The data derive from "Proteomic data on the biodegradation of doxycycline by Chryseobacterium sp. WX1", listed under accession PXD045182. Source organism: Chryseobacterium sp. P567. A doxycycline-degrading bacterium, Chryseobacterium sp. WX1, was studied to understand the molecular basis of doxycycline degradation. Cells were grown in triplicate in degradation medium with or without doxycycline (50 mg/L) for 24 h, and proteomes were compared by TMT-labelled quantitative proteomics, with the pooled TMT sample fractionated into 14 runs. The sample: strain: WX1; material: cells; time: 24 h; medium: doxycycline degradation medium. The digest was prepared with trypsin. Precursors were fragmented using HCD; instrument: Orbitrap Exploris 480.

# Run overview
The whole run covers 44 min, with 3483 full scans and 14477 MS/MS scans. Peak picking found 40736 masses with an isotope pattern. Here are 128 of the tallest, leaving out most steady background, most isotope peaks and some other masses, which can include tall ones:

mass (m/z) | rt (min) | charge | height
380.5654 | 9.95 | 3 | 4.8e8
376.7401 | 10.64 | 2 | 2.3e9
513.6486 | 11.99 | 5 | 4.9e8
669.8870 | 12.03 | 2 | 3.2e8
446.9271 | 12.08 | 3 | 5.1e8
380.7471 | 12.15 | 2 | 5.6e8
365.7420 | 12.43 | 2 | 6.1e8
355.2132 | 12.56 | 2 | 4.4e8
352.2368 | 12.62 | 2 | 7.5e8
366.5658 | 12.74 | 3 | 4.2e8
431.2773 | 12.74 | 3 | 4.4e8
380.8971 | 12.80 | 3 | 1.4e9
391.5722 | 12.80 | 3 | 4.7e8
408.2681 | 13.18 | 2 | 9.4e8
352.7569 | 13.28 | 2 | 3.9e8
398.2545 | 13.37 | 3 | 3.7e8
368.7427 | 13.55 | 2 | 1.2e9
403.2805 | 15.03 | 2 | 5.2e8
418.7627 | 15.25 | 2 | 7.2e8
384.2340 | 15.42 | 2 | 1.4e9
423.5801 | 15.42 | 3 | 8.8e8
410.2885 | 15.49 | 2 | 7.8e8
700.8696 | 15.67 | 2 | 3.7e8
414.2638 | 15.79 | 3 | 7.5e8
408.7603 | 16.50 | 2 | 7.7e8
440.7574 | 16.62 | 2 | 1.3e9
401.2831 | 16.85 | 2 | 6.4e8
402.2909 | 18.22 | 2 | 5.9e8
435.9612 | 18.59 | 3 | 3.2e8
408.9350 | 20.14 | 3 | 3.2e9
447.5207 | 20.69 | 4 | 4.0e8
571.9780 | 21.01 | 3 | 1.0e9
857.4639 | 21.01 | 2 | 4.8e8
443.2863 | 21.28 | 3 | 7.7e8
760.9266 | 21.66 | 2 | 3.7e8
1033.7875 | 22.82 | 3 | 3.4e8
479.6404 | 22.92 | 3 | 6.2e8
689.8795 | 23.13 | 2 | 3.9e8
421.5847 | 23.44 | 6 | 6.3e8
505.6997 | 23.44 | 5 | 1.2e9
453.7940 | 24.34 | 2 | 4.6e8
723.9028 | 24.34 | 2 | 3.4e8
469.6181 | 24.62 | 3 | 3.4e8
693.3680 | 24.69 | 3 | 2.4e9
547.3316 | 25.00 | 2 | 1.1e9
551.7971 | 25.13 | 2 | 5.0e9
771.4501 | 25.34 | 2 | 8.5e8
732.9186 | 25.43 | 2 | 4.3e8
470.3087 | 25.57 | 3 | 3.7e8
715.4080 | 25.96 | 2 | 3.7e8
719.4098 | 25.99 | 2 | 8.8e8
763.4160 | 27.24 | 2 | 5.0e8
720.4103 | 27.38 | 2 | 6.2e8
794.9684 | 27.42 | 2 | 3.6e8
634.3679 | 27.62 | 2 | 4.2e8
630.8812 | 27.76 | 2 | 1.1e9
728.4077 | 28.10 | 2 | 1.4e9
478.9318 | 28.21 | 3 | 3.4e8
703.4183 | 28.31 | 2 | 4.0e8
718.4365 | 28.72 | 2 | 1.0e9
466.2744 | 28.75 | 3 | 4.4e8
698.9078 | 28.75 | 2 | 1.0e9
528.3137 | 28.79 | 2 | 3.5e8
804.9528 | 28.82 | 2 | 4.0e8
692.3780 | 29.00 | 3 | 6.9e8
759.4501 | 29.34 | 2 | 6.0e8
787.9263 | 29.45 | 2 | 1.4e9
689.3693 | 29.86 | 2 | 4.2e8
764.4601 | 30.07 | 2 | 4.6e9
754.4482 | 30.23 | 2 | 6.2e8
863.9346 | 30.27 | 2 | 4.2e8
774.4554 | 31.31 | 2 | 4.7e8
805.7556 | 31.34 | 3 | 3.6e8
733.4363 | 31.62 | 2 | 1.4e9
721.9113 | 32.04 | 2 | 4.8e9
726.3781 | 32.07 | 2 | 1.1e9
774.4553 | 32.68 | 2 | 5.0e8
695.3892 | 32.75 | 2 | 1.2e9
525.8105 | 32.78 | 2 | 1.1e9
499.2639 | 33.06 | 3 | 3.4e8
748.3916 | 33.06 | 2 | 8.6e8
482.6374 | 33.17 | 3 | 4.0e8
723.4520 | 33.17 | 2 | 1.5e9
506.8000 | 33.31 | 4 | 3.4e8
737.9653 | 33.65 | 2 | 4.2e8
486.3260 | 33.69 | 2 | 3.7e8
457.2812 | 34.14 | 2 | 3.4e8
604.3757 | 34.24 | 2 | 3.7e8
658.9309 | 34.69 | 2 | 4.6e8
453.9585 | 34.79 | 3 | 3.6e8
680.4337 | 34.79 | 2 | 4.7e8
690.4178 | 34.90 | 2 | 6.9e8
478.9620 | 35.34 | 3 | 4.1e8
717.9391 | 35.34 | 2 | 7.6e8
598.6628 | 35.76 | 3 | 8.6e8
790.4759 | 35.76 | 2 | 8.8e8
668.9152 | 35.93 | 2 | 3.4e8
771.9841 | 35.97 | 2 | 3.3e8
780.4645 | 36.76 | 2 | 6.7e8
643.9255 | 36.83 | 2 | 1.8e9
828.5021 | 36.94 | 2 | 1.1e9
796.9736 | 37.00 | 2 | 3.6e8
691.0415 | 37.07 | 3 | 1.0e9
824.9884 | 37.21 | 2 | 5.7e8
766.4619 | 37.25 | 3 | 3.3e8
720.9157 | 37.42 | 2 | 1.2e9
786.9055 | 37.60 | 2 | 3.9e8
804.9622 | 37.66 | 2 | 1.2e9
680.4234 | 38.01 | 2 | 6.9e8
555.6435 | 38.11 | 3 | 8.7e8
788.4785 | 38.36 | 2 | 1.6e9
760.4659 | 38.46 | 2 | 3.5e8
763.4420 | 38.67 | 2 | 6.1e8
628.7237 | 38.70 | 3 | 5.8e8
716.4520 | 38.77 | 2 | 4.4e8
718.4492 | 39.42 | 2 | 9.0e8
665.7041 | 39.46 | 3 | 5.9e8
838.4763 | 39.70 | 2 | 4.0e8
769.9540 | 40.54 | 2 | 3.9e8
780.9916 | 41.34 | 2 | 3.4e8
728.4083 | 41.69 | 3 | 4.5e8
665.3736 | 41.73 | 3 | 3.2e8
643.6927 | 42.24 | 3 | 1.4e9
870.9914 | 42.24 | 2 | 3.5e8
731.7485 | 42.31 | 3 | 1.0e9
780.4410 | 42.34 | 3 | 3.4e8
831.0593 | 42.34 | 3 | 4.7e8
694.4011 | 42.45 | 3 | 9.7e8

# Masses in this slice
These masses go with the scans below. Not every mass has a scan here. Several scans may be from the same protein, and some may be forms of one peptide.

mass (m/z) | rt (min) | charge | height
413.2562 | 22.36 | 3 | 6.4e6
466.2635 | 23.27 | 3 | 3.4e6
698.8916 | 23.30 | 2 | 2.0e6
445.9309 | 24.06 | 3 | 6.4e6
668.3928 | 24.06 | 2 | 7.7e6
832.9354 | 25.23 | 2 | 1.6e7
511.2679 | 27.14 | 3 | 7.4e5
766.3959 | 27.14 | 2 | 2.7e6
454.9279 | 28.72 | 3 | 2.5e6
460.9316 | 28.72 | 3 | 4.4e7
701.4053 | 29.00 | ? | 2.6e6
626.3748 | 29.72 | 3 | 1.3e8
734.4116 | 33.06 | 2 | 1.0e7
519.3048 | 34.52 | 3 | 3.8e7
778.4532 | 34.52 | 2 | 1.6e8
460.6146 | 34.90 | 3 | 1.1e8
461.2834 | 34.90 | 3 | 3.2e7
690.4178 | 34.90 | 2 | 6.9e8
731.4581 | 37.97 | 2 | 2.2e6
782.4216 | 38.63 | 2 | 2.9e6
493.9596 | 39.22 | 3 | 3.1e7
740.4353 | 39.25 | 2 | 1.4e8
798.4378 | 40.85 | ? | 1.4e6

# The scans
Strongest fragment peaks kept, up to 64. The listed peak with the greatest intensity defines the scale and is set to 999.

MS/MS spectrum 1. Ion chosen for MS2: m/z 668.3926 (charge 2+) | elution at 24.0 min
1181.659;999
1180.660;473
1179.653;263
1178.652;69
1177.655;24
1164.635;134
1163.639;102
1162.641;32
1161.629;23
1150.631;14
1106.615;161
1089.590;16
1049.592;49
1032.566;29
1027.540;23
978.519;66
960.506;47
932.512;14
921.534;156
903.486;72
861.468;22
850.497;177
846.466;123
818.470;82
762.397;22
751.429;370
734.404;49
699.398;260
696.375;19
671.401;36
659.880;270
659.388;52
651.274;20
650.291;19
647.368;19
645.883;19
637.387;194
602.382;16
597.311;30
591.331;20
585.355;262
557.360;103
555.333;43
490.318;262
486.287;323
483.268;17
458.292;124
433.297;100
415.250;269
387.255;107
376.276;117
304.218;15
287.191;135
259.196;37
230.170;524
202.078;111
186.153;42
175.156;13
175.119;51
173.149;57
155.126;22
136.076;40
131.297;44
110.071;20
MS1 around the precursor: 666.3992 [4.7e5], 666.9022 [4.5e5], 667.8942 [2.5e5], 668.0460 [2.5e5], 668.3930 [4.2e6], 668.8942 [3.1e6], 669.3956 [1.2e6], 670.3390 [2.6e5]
Leading candidate: [+229.1629]-GQAVNFGGK[+229.1629] - 99%
Source protein: DUF2911 domain-containing protein (EU348_07165, A0A411DKR6, Chryseobacterium indologenes)
Assignments:
tag ion	230.170
a1+	259.196
b1+	287.191
y1+	376.276
a2+	387.255
b2+	415.250
y2+	433.297
a3+	458.292
b3+	486.287
y3+	490.318
a4+	557.360
b4+	585.355
y4+	637.387
precursor-H2O++	659.388
precursor-NH3++	659.880
a5+	671.401
b5+	699.398
y5-NH3+	734.404
y5+	751.429
a6+	818.470
b6+	846.466
y6+	850.497
b7+	903.486
y7+	921.534
a8+	932.512
b8+	960.506
y8-NH3+	1032.566
y8+	1049.592

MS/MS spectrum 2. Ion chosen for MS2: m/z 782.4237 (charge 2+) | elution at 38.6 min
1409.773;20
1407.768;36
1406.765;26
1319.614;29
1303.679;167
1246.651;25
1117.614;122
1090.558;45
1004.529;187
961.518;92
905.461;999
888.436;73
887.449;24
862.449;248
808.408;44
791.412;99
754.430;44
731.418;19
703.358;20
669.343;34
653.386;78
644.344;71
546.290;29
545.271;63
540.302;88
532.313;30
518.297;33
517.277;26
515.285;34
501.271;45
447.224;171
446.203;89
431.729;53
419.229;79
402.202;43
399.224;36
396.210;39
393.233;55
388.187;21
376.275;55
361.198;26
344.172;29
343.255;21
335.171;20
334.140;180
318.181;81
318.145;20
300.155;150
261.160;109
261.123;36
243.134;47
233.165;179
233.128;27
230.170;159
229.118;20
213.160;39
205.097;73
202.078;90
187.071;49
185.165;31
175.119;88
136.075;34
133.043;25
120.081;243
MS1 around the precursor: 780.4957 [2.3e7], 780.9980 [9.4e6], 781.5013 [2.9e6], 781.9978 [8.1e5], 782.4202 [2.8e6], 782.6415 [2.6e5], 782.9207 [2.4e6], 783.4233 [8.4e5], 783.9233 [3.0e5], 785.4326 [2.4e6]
Leading candidate: IFGELVPYGQVWR - 90%
Source protein: DUF2911 domain-containing protein (EU348_07165, A0A411DKR6, Chryseobacterium indologenes)
Assignments:
imm F	120.081
imm Y	136.075
y1+	175.119
internal LV-CO	185.165
internal GE	187.071
internal FG	205.097
internal LV	213.160
internal PY-CO	233.128
a2+	233.165
internal EL	243.134
internal PY	261.123
b2+	261.160
internal GEL	300.155
internal PYG	318.145
b3+	318.181
internal FGE	334.140
y2-NH3+	344.172
y2+	361.198
internal GELV	399.224
a4+	419.229
internal PYGQ	446.203
b4+	447.224
internal PYGQV	545.271
y6+	808.408
y7-NH3+	888.436
y7+	905.461
y8+	1004.529
y9+	1117.614
y10+	1246.651
y11+	1303.679

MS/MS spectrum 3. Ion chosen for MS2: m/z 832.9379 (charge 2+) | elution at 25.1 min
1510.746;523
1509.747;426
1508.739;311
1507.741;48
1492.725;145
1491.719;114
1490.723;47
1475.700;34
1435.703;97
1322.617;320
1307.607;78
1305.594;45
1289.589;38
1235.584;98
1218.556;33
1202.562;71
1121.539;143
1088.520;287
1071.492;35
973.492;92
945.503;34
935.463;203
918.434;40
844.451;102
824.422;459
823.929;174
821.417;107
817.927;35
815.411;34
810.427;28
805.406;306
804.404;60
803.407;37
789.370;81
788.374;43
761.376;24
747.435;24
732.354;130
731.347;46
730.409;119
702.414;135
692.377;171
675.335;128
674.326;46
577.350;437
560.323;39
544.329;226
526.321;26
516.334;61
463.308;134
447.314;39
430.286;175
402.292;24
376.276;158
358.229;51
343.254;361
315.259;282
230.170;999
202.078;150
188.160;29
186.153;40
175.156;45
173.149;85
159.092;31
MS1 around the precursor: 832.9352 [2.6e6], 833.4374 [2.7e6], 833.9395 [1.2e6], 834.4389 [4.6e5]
Leading candidate: [+229.1629]-ISNWNEDNSK[+229.1629] - 99%
Source protein: S9 family peptidase (EU348_11230, A0A411DMX8, Chryseobacterium indologenes)
Assignments:
imm W	159.092
tag ion	230.170
a1+	315.259
b1+	343.254
y1+	376.276
a2+	402.292
b2+	430.286
y2+	463.308
a3+	516.334
b3-H2O+	526.321
b3+	544.329
y3-NH3+	560.323
y3+	577.350
y4+	692.377
a4+	702.414
b4+	730.409
y5-H2O+	803.407
y5+	821.417
precursor-H2O++	823.929
precursor-NH3++	824.422
b5+	844.451
y6-NH3+	918.434
y6+	935.463
a6+	945.503
b6+	973.492
b7-NH3+	1071.492
b7+	1088.520
y7+	1121.539
b8+	1202.562
y8-NH3+	1218.556
y8+	1235.584
b9+	1289.589
y9-NH3+	1305.594
y9+	1322.617

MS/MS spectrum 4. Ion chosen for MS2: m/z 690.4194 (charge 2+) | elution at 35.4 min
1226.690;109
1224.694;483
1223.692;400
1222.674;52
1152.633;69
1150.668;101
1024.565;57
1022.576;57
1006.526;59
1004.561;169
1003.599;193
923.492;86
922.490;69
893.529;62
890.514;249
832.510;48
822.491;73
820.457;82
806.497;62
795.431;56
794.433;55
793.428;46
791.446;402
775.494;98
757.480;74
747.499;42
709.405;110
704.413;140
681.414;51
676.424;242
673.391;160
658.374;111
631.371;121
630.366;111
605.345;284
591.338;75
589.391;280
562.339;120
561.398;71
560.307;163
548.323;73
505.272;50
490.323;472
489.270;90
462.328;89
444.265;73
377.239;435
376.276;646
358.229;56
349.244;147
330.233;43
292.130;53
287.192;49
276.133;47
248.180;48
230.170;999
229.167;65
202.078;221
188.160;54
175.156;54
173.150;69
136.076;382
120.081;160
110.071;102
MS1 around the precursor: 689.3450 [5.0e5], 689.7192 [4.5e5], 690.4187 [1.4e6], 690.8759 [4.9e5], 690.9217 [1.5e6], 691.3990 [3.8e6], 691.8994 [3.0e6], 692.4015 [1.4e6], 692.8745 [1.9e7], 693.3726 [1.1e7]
Leading candidate: [+229.1629]-FLVSVGGDK[+229.1629] - 99%
Source protein: S9 family peptidase (EU348_11230, A0A411DMX8, Chryseobacterium indologenes)
Assignments:
imm F	120.081
tag ion	230.170
a1+	349.244
y1+	376.276
b1+	377.239
a2+	462.328
b2+	490.323
y3+	548.323
a3+	561.398
b3+	589.391
y4+	605.345
b4+	676.424
precursor-H2O++	681.414
y5+	704.413
a5+	747.499
b5-H2O+	757.480
b5+	775.494
y6+	791.446
b6+	832.510
y7+	890.514
y8+	1003.599
b8+	1004.561
Looks chimeric with: [+229.1629]-GAMALFGEK[+229.1629] (2+, m/z 691.40): b2+ 358.229, b3+ 489.270, b4+ 560.307, y3+ 562.339, b5+ 673.391, y4+ 709.405, b6+ 820.457, y5+ 822.491, y6+ 893.529, b8+ 1006.526, y7+ 1024.565

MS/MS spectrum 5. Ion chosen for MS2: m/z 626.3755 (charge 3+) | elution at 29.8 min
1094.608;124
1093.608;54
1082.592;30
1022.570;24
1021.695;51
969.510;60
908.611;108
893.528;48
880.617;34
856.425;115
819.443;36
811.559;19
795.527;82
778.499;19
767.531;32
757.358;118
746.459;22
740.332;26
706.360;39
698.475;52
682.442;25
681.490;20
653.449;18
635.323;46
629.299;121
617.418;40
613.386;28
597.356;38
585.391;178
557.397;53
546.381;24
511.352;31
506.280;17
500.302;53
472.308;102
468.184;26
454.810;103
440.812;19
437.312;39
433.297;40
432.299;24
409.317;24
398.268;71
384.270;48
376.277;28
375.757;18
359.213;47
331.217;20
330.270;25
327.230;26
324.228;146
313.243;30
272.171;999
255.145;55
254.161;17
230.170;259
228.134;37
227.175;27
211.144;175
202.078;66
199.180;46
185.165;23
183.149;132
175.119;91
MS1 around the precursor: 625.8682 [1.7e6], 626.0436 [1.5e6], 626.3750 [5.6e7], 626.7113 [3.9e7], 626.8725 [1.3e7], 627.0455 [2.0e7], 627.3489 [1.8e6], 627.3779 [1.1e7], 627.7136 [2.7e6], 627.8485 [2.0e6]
Leading candidate: INK[+229.1629]PLLIVQGANDPR - 99%
Source protein: S9 family peptidase (EU348_11230, A0A411DMX8, Chryseobacterium indologenes)
Assignments:
y1+	175.119
internal PL-CO	183.149
internal LL-CO	199.180
internal PL	211.144
internal LL	227.175
b2+	228.134
tag ion	230.170
y2-H2O+	254.161
y2-NH3+	255.145
y2+	272.171
internal PLL	324.228
b5++	398.268
internal PLLI	437.312
b6++	454.810
internal NK[+229.1629]	472.308
b7++	511.352
a3+	557.397
b3+	585.391
y6+	629.299
b4+	682.442
y7-NH3+	740.332
y7+	757.358
a5+	767.531
b5-NH3+	778.499
b5+	795.527
y8+	856.425
a6+	880.617
b6+	908.611
y9+	969.510
b7+	1021.695
y10+	1082.592

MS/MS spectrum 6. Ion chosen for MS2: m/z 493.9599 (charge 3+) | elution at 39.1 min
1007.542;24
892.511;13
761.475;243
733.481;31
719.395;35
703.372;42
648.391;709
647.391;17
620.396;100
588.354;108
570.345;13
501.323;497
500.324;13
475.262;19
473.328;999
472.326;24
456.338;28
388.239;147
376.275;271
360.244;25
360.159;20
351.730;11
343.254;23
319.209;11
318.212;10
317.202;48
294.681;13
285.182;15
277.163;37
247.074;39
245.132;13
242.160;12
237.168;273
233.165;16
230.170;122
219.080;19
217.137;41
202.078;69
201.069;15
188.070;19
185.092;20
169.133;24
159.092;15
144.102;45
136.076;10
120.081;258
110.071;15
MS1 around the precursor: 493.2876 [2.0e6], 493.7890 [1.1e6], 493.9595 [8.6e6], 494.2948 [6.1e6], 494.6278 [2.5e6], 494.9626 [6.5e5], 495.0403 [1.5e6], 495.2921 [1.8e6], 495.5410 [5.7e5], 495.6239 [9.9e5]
Leading candidate: [+229.1629]-SALFLMDPK[+229.1629] - 99%
Source protein: S9 family peptidase (EU348_11230, A0A411DMX8, Chryseobacterium indologenes)
Assignments:
imm F	120.081
internal LM-CO	217.137
internal MD-CO	219.080
tag ion	230.170
y2++	237.168
internal LM	245.132
internal MD	247.074
y3++	294.681
b1+	317.202
internal LMD	360.159
a2+	360.244
y1+	376.275
b2+	388.239
y2+	473.328
b3+	501.323
y3-H2O+	570.345
y3+	588.354
a4+	620.396
b4+	648.391
y4+	719.395
a5+	733.481
b5+	761.475
b6+	892.511
b7+	1007.542

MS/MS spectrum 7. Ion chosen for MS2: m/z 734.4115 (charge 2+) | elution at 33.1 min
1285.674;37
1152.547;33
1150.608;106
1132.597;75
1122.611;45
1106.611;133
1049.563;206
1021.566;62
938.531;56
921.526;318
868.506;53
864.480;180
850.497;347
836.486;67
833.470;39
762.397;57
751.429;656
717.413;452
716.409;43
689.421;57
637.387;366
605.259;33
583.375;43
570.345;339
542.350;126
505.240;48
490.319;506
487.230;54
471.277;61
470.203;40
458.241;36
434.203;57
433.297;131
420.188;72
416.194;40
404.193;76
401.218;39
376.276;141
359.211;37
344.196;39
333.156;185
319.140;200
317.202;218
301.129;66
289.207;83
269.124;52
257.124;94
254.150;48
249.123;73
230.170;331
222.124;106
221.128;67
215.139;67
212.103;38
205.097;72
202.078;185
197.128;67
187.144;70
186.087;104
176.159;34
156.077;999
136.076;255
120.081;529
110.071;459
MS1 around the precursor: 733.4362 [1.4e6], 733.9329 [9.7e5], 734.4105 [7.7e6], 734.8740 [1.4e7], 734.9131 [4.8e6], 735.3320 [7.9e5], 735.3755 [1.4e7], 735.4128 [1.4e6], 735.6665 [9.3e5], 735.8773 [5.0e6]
Against scan 1, this peptide measures about 132.04 Da heavier. Recurring here: scan 1's y1+, y2+, y3+, y4+, y5+, y6+ and y7+.
Leading candidate: ITFGQAVNFGGK[+229.1629] - 99%
Source protein: DUF2911 domain-containing protein (EU348_07165, A0A411DKR6, Chryseobacterium indologenes)
Assignments:
imm F	120.081
a2+	187.144
b2-H2O+	197.128
b2+	215.139
tag ion	230.170
internal GQA	257.124
internal NFG	319.140
internal FGQ	333.156
b3-H2O+	344.196
y1+	376.276
b4-H2O+	401.218
internal FGQA	404.193
y2+	433.297
internal TFGQ	434.203
y3+	490.319
y4+	637.387
y5+	751.429
y6-NH3+	833.470
y6+	850.497
y7+	921.526
y9+	1106.611

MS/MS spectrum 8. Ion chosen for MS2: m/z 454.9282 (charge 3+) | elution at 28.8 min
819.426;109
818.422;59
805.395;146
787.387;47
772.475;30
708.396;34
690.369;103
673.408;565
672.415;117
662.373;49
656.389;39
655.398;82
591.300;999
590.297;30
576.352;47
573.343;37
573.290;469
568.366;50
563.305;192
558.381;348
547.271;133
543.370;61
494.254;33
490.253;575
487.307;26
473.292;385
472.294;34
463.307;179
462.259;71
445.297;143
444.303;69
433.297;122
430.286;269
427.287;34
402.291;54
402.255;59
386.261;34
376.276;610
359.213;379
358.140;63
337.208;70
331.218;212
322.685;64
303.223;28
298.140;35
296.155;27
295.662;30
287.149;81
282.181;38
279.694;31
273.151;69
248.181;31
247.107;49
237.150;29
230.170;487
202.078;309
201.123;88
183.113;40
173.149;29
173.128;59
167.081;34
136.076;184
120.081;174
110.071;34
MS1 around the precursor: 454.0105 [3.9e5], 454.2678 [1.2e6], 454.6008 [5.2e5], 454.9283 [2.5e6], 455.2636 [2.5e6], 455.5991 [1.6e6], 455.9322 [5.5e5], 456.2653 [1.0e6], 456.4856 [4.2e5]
Leading candidate: [+229.1629]-EMTVDIS[-18.0106]K[+229.1629] - 90%
Source protein: S9 family peptidase (EU348_11230, A0A411DMX8, Chryseobacterium indologenes)
Assignments:
internal TV-CO	173.128
internal IS[-18.0106]	183.113
internal TV	201.123
tag ion	230.170
y3++	279.694
internal DIS[-18.0106]	298.140
a1+	331.218
y4++	337.208
b1+	359.213
y1+	376.276
y2-H2O+	427.287
y2+	445.297
a2+	462.259
b2+	490.253
y3+	558.381
a3+	563.305
b3-H2O+	573.290
b3+	591.300
y4-H2O+	655.398
a4+	662.373
y4+	673.408
b4+	690.369
y5+	772.475
b5-H2O+	787.387
b5+	805.395

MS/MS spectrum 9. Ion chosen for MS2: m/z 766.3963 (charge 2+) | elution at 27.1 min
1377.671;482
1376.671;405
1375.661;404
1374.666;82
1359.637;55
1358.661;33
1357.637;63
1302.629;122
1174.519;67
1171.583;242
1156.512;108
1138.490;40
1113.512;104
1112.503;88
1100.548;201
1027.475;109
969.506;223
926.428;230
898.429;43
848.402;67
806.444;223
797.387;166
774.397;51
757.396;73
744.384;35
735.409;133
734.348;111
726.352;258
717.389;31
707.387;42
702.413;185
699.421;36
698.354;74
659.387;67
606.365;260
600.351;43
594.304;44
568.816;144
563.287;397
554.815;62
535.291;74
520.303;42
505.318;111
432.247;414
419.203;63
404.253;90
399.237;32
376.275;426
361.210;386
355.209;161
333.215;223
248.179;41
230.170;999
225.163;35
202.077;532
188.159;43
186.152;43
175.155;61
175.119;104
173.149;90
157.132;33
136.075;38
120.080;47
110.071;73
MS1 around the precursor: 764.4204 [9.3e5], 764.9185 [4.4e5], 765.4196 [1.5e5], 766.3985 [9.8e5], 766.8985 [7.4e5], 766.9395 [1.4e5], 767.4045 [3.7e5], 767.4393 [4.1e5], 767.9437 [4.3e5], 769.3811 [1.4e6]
Leading candidate: [+229.1629]-MAMYAETEK[+229.1629] - 99%
Source protein: S9 family peptidase (EU348_11230, A0A411DMX8, Chryseobacterium indologenes)
Assignments:
imm Y	136.075
tag ion	230.170
a1+	333.215
b1+	361.210
y1+	376.275
a2+	404.253
b2+	432.247
y2+	505.318
a3+	535.291
b3+	563.287
y3+	606.365
a4+	698.354
b4+	726.352
y4+	735.409
precursor-H2O++	757.396
b5+	797.387
y5+	806.444
a6+	898.429
b6+	926.428
y6+	969.506
b7+	1027.475
y7+	1100.548
b8+	1156.512
y8+	1171.583

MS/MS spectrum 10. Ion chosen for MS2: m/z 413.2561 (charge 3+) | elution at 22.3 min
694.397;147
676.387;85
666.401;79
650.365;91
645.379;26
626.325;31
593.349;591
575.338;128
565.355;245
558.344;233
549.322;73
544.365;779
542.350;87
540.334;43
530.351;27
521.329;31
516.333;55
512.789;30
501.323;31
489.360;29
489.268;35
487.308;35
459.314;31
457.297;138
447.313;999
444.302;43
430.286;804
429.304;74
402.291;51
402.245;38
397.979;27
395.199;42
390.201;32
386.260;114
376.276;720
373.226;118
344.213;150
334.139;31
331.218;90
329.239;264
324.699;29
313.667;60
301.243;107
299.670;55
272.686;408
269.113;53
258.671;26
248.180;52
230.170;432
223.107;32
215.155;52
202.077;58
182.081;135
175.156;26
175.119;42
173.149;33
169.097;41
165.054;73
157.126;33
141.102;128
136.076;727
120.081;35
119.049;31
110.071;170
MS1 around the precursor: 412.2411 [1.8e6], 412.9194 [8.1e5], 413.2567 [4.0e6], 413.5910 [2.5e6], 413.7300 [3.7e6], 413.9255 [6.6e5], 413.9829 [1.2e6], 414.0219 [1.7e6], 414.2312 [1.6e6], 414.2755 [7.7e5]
Leading candidate: [+229.1629]-VTYTPAK[+229.1629] - 85%
Source protein: S9 family peptidase (EU348_11230, A0A411DMX8, Chryseobacterium indologenes)
Assignments:
imm Y	136.076
internal PA-CO	141.102
internal PA	169.097
tag ion	230.170
y3++	272.686
a1+	301.243
b1+	329.239
y1+	376.276
a2+	402.291
y2-H2O+	429.304
b2+	430.286
y2+	447.313
y3+	544.365
a3+	565.355
b3-H2O+	575.338
b3+	593.349
a4+	666.401
b4-H2O+	676.387
b4+	694.397

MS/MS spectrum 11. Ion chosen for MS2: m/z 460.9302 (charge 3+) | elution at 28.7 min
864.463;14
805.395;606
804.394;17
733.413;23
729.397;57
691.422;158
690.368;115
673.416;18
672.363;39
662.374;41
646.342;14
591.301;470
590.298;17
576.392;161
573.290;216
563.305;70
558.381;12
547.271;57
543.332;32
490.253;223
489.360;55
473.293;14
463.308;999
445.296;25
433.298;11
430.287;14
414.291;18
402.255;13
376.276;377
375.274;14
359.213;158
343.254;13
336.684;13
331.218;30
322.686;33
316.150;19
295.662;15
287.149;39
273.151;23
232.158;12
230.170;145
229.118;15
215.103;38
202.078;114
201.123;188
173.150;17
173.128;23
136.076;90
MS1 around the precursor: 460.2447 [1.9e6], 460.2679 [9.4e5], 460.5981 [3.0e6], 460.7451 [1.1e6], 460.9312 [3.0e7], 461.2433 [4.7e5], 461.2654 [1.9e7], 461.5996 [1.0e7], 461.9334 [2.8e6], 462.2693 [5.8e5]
Against scan 8, the neutral mass is about 18.01 Da heavier. The peaks in common include that scan's b1+, b2+, b3+, b4+, b5+ and y1+. Shifted by that mass: scan 8's y2+ to 463.308, y3+ to 576.392, y4+ to 691.422.
Leading candidate: [+229.1629]-EMTVDISK[+229.1629] - 99%
Source protein: S9 family peptidase (EU348_11230, A0A411DMX8, Chryseobacterium indologenes)
Assignments:
internal TV-CO	173.128
internal TV	201.123
internal VD	215.103
internal DI	229.118
tag ion	230.170
y2++	232.158
internal TVD	316.150
a1+	331.218
b1+	359.213
y1+	376.276
y2-H2O+	445.296
y2+	463.308
b2+	490.253
y3-H2O+	558.381
a3+	563.305
b3-H2O+	573.290
y3+	576.392
b3+	591.301
a4+	662.374
b4-H2O+	672.363
b4+	690.368
y4+	691.422
b5+	805.395

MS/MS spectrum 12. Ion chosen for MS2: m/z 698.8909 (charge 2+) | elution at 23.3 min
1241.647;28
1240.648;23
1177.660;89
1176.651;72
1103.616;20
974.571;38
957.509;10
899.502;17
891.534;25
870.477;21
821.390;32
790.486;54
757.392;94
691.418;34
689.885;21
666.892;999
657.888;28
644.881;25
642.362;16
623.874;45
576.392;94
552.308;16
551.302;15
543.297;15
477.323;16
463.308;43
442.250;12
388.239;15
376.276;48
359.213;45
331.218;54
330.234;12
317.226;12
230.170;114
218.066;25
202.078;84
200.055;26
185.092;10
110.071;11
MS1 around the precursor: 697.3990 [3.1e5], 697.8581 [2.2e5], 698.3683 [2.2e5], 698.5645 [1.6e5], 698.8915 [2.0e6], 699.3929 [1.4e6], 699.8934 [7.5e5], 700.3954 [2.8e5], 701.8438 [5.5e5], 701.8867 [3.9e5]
Compared with scan 11, this peptide measures about 16.00 Da heavier. Shared peaks include that scan's b1+, y1+, y2+, y3+ and y4+. Moved by the same mass: scan 11's b5+ to 821.390.
Leading candidate: [+229.1629]-EM[+15.9949]TVDISK[+229.1629] - 99%
Source protein: S9 family peptidase (EU348_11230, A0A411DMX8, Chryseobacterium indologenes)
Assignments:
tag ion	230.170
a1+	331.218
b1+	359.213
y1+	376.276
b2-CH4SO+	442.250
y2+	463.308
b3-CH4SO+	543.297
y3+	576.392
b4-CH4SO+	642.362
precursor-CH4SO++	666.892
precursor-H2O++	689.885
y4+	691.418
b5-CH4SO+	757.392
y5+	790.486
b5+	821.390
b6-CH4SO+	870.477
y6+	891.534
b7-CH4SO+	957.509
y7-CH4SO+	974.571

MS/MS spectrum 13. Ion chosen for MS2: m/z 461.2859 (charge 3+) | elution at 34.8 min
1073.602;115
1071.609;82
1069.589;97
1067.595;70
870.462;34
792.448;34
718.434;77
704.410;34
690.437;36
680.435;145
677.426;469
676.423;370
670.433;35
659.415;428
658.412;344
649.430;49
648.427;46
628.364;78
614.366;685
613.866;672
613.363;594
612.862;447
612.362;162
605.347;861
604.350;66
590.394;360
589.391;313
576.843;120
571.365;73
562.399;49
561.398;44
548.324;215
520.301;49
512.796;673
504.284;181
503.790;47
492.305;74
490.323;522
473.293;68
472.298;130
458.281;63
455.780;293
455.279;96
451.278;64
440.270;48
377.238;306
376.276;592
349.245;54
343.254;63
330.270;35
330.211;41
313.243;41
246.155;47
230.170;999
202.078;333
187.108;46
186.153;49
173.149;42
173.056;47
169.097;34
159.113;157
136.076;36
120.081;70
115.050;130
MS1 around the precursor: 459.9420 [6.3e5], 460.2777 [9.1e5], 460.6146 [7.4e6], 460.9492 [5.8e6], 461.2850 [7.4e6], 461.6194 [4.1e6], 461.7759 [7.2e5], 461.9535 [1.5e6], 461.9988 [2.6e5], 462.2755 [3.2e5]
Leading candidate: [+229.1629]-FLVSVGGDK[+229.1629] isolated at M+2 - 90%
Source protein: S9 family peptidase (EU348_11230, A0A411DMX8, Chryseobacterium indologenes)
Assignments:
imm F	120.081
tag ion	230.170
y2++	246.155
a1+	349.245
y1+	376.276
b1+	377.238
y2-H2O+	473.293
b2+	490.323
y3+	548.324
a3+	561.398
a3+ M+1	562.399
b3+	589.391
b3+ M+1	590.394
y4+	605.347
a4+	648.427
a4+ M+1	649.430
b4-H2O+	658.412
b4-H2O+ M+1	659.415
b4+	676.423
b4+ M+1	677.426
y5+	704.410

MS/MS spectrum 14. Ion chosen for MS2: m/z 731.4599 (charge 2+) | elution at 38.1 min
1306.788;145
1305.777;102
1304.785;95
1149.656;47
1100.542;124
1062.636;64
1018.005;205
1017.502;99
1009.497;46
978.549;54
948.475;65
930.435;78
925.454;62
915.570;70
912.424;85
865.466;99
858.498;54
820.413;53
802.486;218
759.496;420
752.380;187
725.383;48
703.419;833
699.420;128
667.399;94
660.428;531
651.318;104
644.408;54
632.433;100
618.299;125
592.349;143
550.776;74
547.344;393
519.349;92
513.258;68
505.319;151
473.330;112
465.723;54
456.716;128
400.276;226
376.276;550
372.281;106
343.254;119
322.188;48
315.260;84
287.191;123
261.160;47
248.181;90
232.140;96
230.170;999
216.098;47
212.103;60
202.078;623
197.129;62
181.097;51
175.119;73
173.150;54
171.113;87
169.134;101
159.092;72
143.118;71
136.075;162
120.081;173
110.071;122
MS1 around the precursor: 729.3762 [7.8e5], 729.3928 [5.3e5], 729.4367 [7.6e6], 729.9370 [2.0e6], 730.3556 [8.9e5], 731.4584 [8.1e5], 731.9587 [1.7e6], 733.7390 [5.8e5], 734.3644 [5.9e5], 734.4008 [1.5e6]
Leading candidate: [+229.1629]-GLFIVPTEK[+229.1629] - 99%
Source protein: DUF2911 domain-containing protein (EU348_07165, A0A411DKR6, Chryseobacterium indologenes)
Assignments:
imm F	120.081
internal VP-CO	169.134
internal VP	197.129
tag ion	230.170
internal LF	261.160
b1+	287.191
a2+	372.281
y1+	376.276
b2+	400.276
y2+	505.319
a3+	519.349
b3+	547.344
a4+	632.433
b4+	660.428
y4+	703.419
b5+	759.496
y5+	802.486
y6+	915.570
y7+	1062.636

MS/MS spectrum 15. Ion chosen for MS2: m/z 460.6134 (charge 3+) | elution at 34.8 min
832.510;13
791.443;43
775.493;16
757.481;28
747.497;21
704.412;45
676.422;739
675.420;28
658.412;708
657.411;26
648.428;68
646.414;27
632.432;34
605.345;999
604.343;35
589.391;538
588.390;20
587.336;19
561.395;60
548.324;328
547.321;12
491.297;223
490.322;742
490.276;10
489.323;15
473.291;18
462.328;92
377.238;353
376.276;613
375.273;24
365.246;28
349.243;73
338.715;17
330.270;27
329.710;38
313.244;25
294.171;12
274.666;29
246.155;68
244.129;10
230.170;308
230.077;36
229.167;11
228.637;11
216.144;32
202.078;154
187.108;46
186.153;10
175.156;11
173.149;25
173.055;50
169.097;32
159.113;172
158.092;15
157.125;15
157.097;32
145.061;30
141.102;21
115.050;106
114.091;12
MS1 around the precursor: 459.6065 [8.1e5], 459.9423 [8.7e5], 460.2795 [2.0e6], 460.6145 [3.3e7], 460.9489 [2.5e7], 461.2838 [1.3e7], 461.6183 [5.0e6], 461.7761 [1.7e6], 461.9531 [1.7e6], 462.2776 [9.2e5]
Same neutral mass as scan 4, at another charge. Shared peaks include scan 4's b4+, b5+, b6+, y1+, y3+, y4+, y5+ and y6+.
Leading candidate: [+229.1629]-FLVSVGGDK[+229.1629] - 99%
Source protein: S9 family peptidase (EU348_11230, A0A411DMX8, Chryseobacterium indologenes)
Assignments:
internal GG	115.050
internal GD-CO	145.061
internal VG	157.097
internal VS-CO	159.113
internal VS-H2O	169.097
internal GD	173.055
internal VS	187.108
internal GGD	230.077
tag ion	230.170
internal SVG	244.129
y2++	246.155
y3++	274.666
y4-H2O++	294.171
a1+	349.243
y1+	376.276
b1+	377.238
a2+	462.328
y2-H2O+	473.291
b2+	490.322
y2+	491.297
y3+	548.324
a3+	561.395
y4-H2O+	587.336
b3+	589.391
y4+	605.345
a4+	648.428
b4-H2O+	658.412
b4+	676.422
y5+	704.412
a5+	747.497
b5-H2O+	757.481
b5+	775.493
y6+	791.443
b6+	832.510

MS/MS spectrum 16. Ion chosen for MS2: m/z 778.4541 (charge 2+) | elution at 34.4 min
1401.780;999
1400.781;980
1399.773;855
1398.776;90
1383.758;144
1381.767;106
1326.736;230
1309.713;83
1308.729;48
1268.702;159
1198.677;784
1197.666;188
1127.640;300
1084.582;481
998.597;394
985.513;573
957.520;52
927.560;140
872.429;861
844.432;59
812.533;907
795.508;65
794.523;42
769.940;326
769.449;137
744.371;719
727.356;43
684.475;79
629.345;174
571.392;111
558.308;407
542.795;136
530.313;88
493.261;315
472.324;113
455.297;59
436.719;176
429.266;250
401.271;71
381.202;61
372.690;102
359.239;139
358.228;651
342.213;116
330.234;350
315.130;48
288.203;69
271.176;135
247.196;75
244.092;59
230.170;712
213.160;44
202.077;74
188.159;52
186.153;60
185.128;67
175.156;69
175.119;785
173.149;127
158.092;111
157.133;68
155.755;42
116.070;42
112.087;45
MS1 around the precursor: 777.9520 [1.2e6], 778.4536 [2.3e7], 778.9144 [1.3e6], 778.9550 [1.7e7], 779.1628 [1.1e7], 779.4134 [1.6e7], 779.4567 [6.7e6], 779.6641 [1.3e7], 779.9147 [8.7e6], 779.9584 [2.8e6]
Leading candidate: [+229.1629]-QAEADQIVIALR - 99%
Source protein: S9 family peptidase (EU348_11230, A0A411DMX8, Chryseobacterium indologenes)
Assignments:
imm R-NH3	112.087
internal IA-CO	157.133
y1-NH3+	158.092
y1+	175.119
internal IA	185.128
internal IV	213.160
tag ion	230.170
internal DQ	244.092
y2-NH3+	271.176
y2+	288.203
internal ADQ	315.130
a1+	330.234
y3-NH3+	342.213
b1+	358.228
y3+	359.239
a2+	401.271
b2+	429.266
y4-NH3+	455.297
y4+	472.324
a3+	530.313
b3+	558.308
y5+	571.392
b4+	629.345
y6+	684.475
b5+	744.371
precursor-H2O++	769.449
precursor-NH3++	769.940
y7-NH3+	795.508
y7+	812.533
a6+	844.432
b6+	872.429
y8+	927.560
a7+	957.520
b7+	985.513
y9+	998.597
b8+	1084.582
y10+	1127.640
b9+	1197.666
y11+	1198.677
b10+	1268.702

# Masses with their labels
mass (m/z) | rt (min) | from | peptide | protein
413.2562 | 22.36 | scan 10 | [+229.1629]-VTYTPAK[+229.1629] | S9 family peptidase (A0A411DMX8)
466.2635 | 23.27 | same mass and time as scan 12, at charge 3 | [+229.1629]-EM[+15.9949]TVDISK[+229.1629] | S9 family peptidase (A0A411DMX8)
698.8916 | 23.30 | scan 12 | [+229.1629]-EM[+15.9949]TVDISK[+229.1629] | S9 family peptidase (A0A411DMX8)
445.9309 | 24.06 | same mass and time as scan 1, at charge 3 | [+229.1629]-GQAVNFGGK[+229.1629] | DUF2911 domain-containing protein (A0A411DKR6)
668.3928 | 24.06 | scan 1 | [+229.1629]-GQAVNFGGK[+229.1629] | DUF2911 domain-containing protein (A0A411DKR6)
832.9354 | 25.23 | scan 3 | [+229.1629]-ISNWNEDNSK[+229.1629] | S9 family peptidase (A0A411DMX8)
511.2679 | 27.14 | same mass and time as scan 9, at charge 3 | [+229.1629]-MAMYAETEK[+229.1629] | S9 family peptidase (A0A411DMX8)
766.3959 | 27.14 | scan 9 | [+229.1629]-MAMYAETEK[+229.1629] | S9 family peptidase (A0A411DMX8)
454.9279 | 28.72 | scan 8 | [+229.1629]-EMTVDIS[-18.0106]K[+229.1629] | S9 family peptidase (A0A411DMX8)
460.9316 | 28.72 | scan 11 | [+229.1629]-EMTVDISK[+229.1629] | S9 family peptidase (A0A411DMX8)
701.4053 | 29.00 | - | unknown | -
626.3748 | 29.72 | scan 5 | INK[+229.1629]PLLIVQGANDPR | S9 family peptidase (A0A411DMX8)
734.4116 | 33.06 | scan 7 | ITFGQAVNFGGK[+229.1629] | DUF2911 domain-containing protein (A0A411DKR6)
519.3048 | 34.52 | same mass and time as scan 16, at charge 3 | [+229.1629]-QAEADQIVIALR | S9 family peptidase (A0A411DMX8)
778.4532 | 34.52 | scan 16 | [+229.1629]-QAEADQIVIALR | S9 family peptidase (A0A411DMX8)
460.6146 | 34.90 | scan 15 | [+229.1629]-FLVSVGGDK[+229.1629] | S9 family peptidase (A0A411DMX8)
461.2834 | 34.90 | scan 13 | [+229.1629]-FLVSVGGDK[+229.1629] isolated at M+2 | S9 family peptidase (A0A411DMX8)
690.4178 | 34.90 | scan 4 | [+229.1629]-FLVSVGGDK[+229.1629] | S9 family peptidase (A0A411DMX8)
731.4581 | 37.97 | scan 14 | [+229.1629]-GLFIVPTEK[+229.1629] | DUF2911 domain-containing protein (A0A411DKR6)
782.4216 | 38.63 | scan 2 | IFGELVPYGQVWR | DUF2911 domain-containing protein (A0A411DKR6)
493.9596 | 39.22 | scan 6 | [+229.1629]-SALFLMDPK[+229.1629] | S9 family peptidase (A0A411DMX8)
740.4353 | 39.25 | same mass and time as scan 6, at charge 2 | [+229.1629]-SALFLMDPK[+229.1629] | S9 family peptidase (A0A411DMX8)
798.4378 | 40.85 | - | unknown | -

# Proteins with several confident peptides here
- Scans 1, 2, 7 and 14: 4 peptides of DUF2911 domain-containing protein (EU348_07165, A0A411DKR6, Chryseobacterium indologenes). These scans cover residues 55-67, 76-87 and 95-103 of its 200 residues.
- Scans 3, 4, 5, 6, 8, 9, 10, 11, 12, 13, 15 and 16: 8 peptides of S9 family peptidase (EU348_11230, A0A411DMX8, Chryseobacterium indologenes). These scans cover residues 229-238, 251-259, 335-343, 569-583, 586-597, 622-630 and 654-668 of its 677 residues.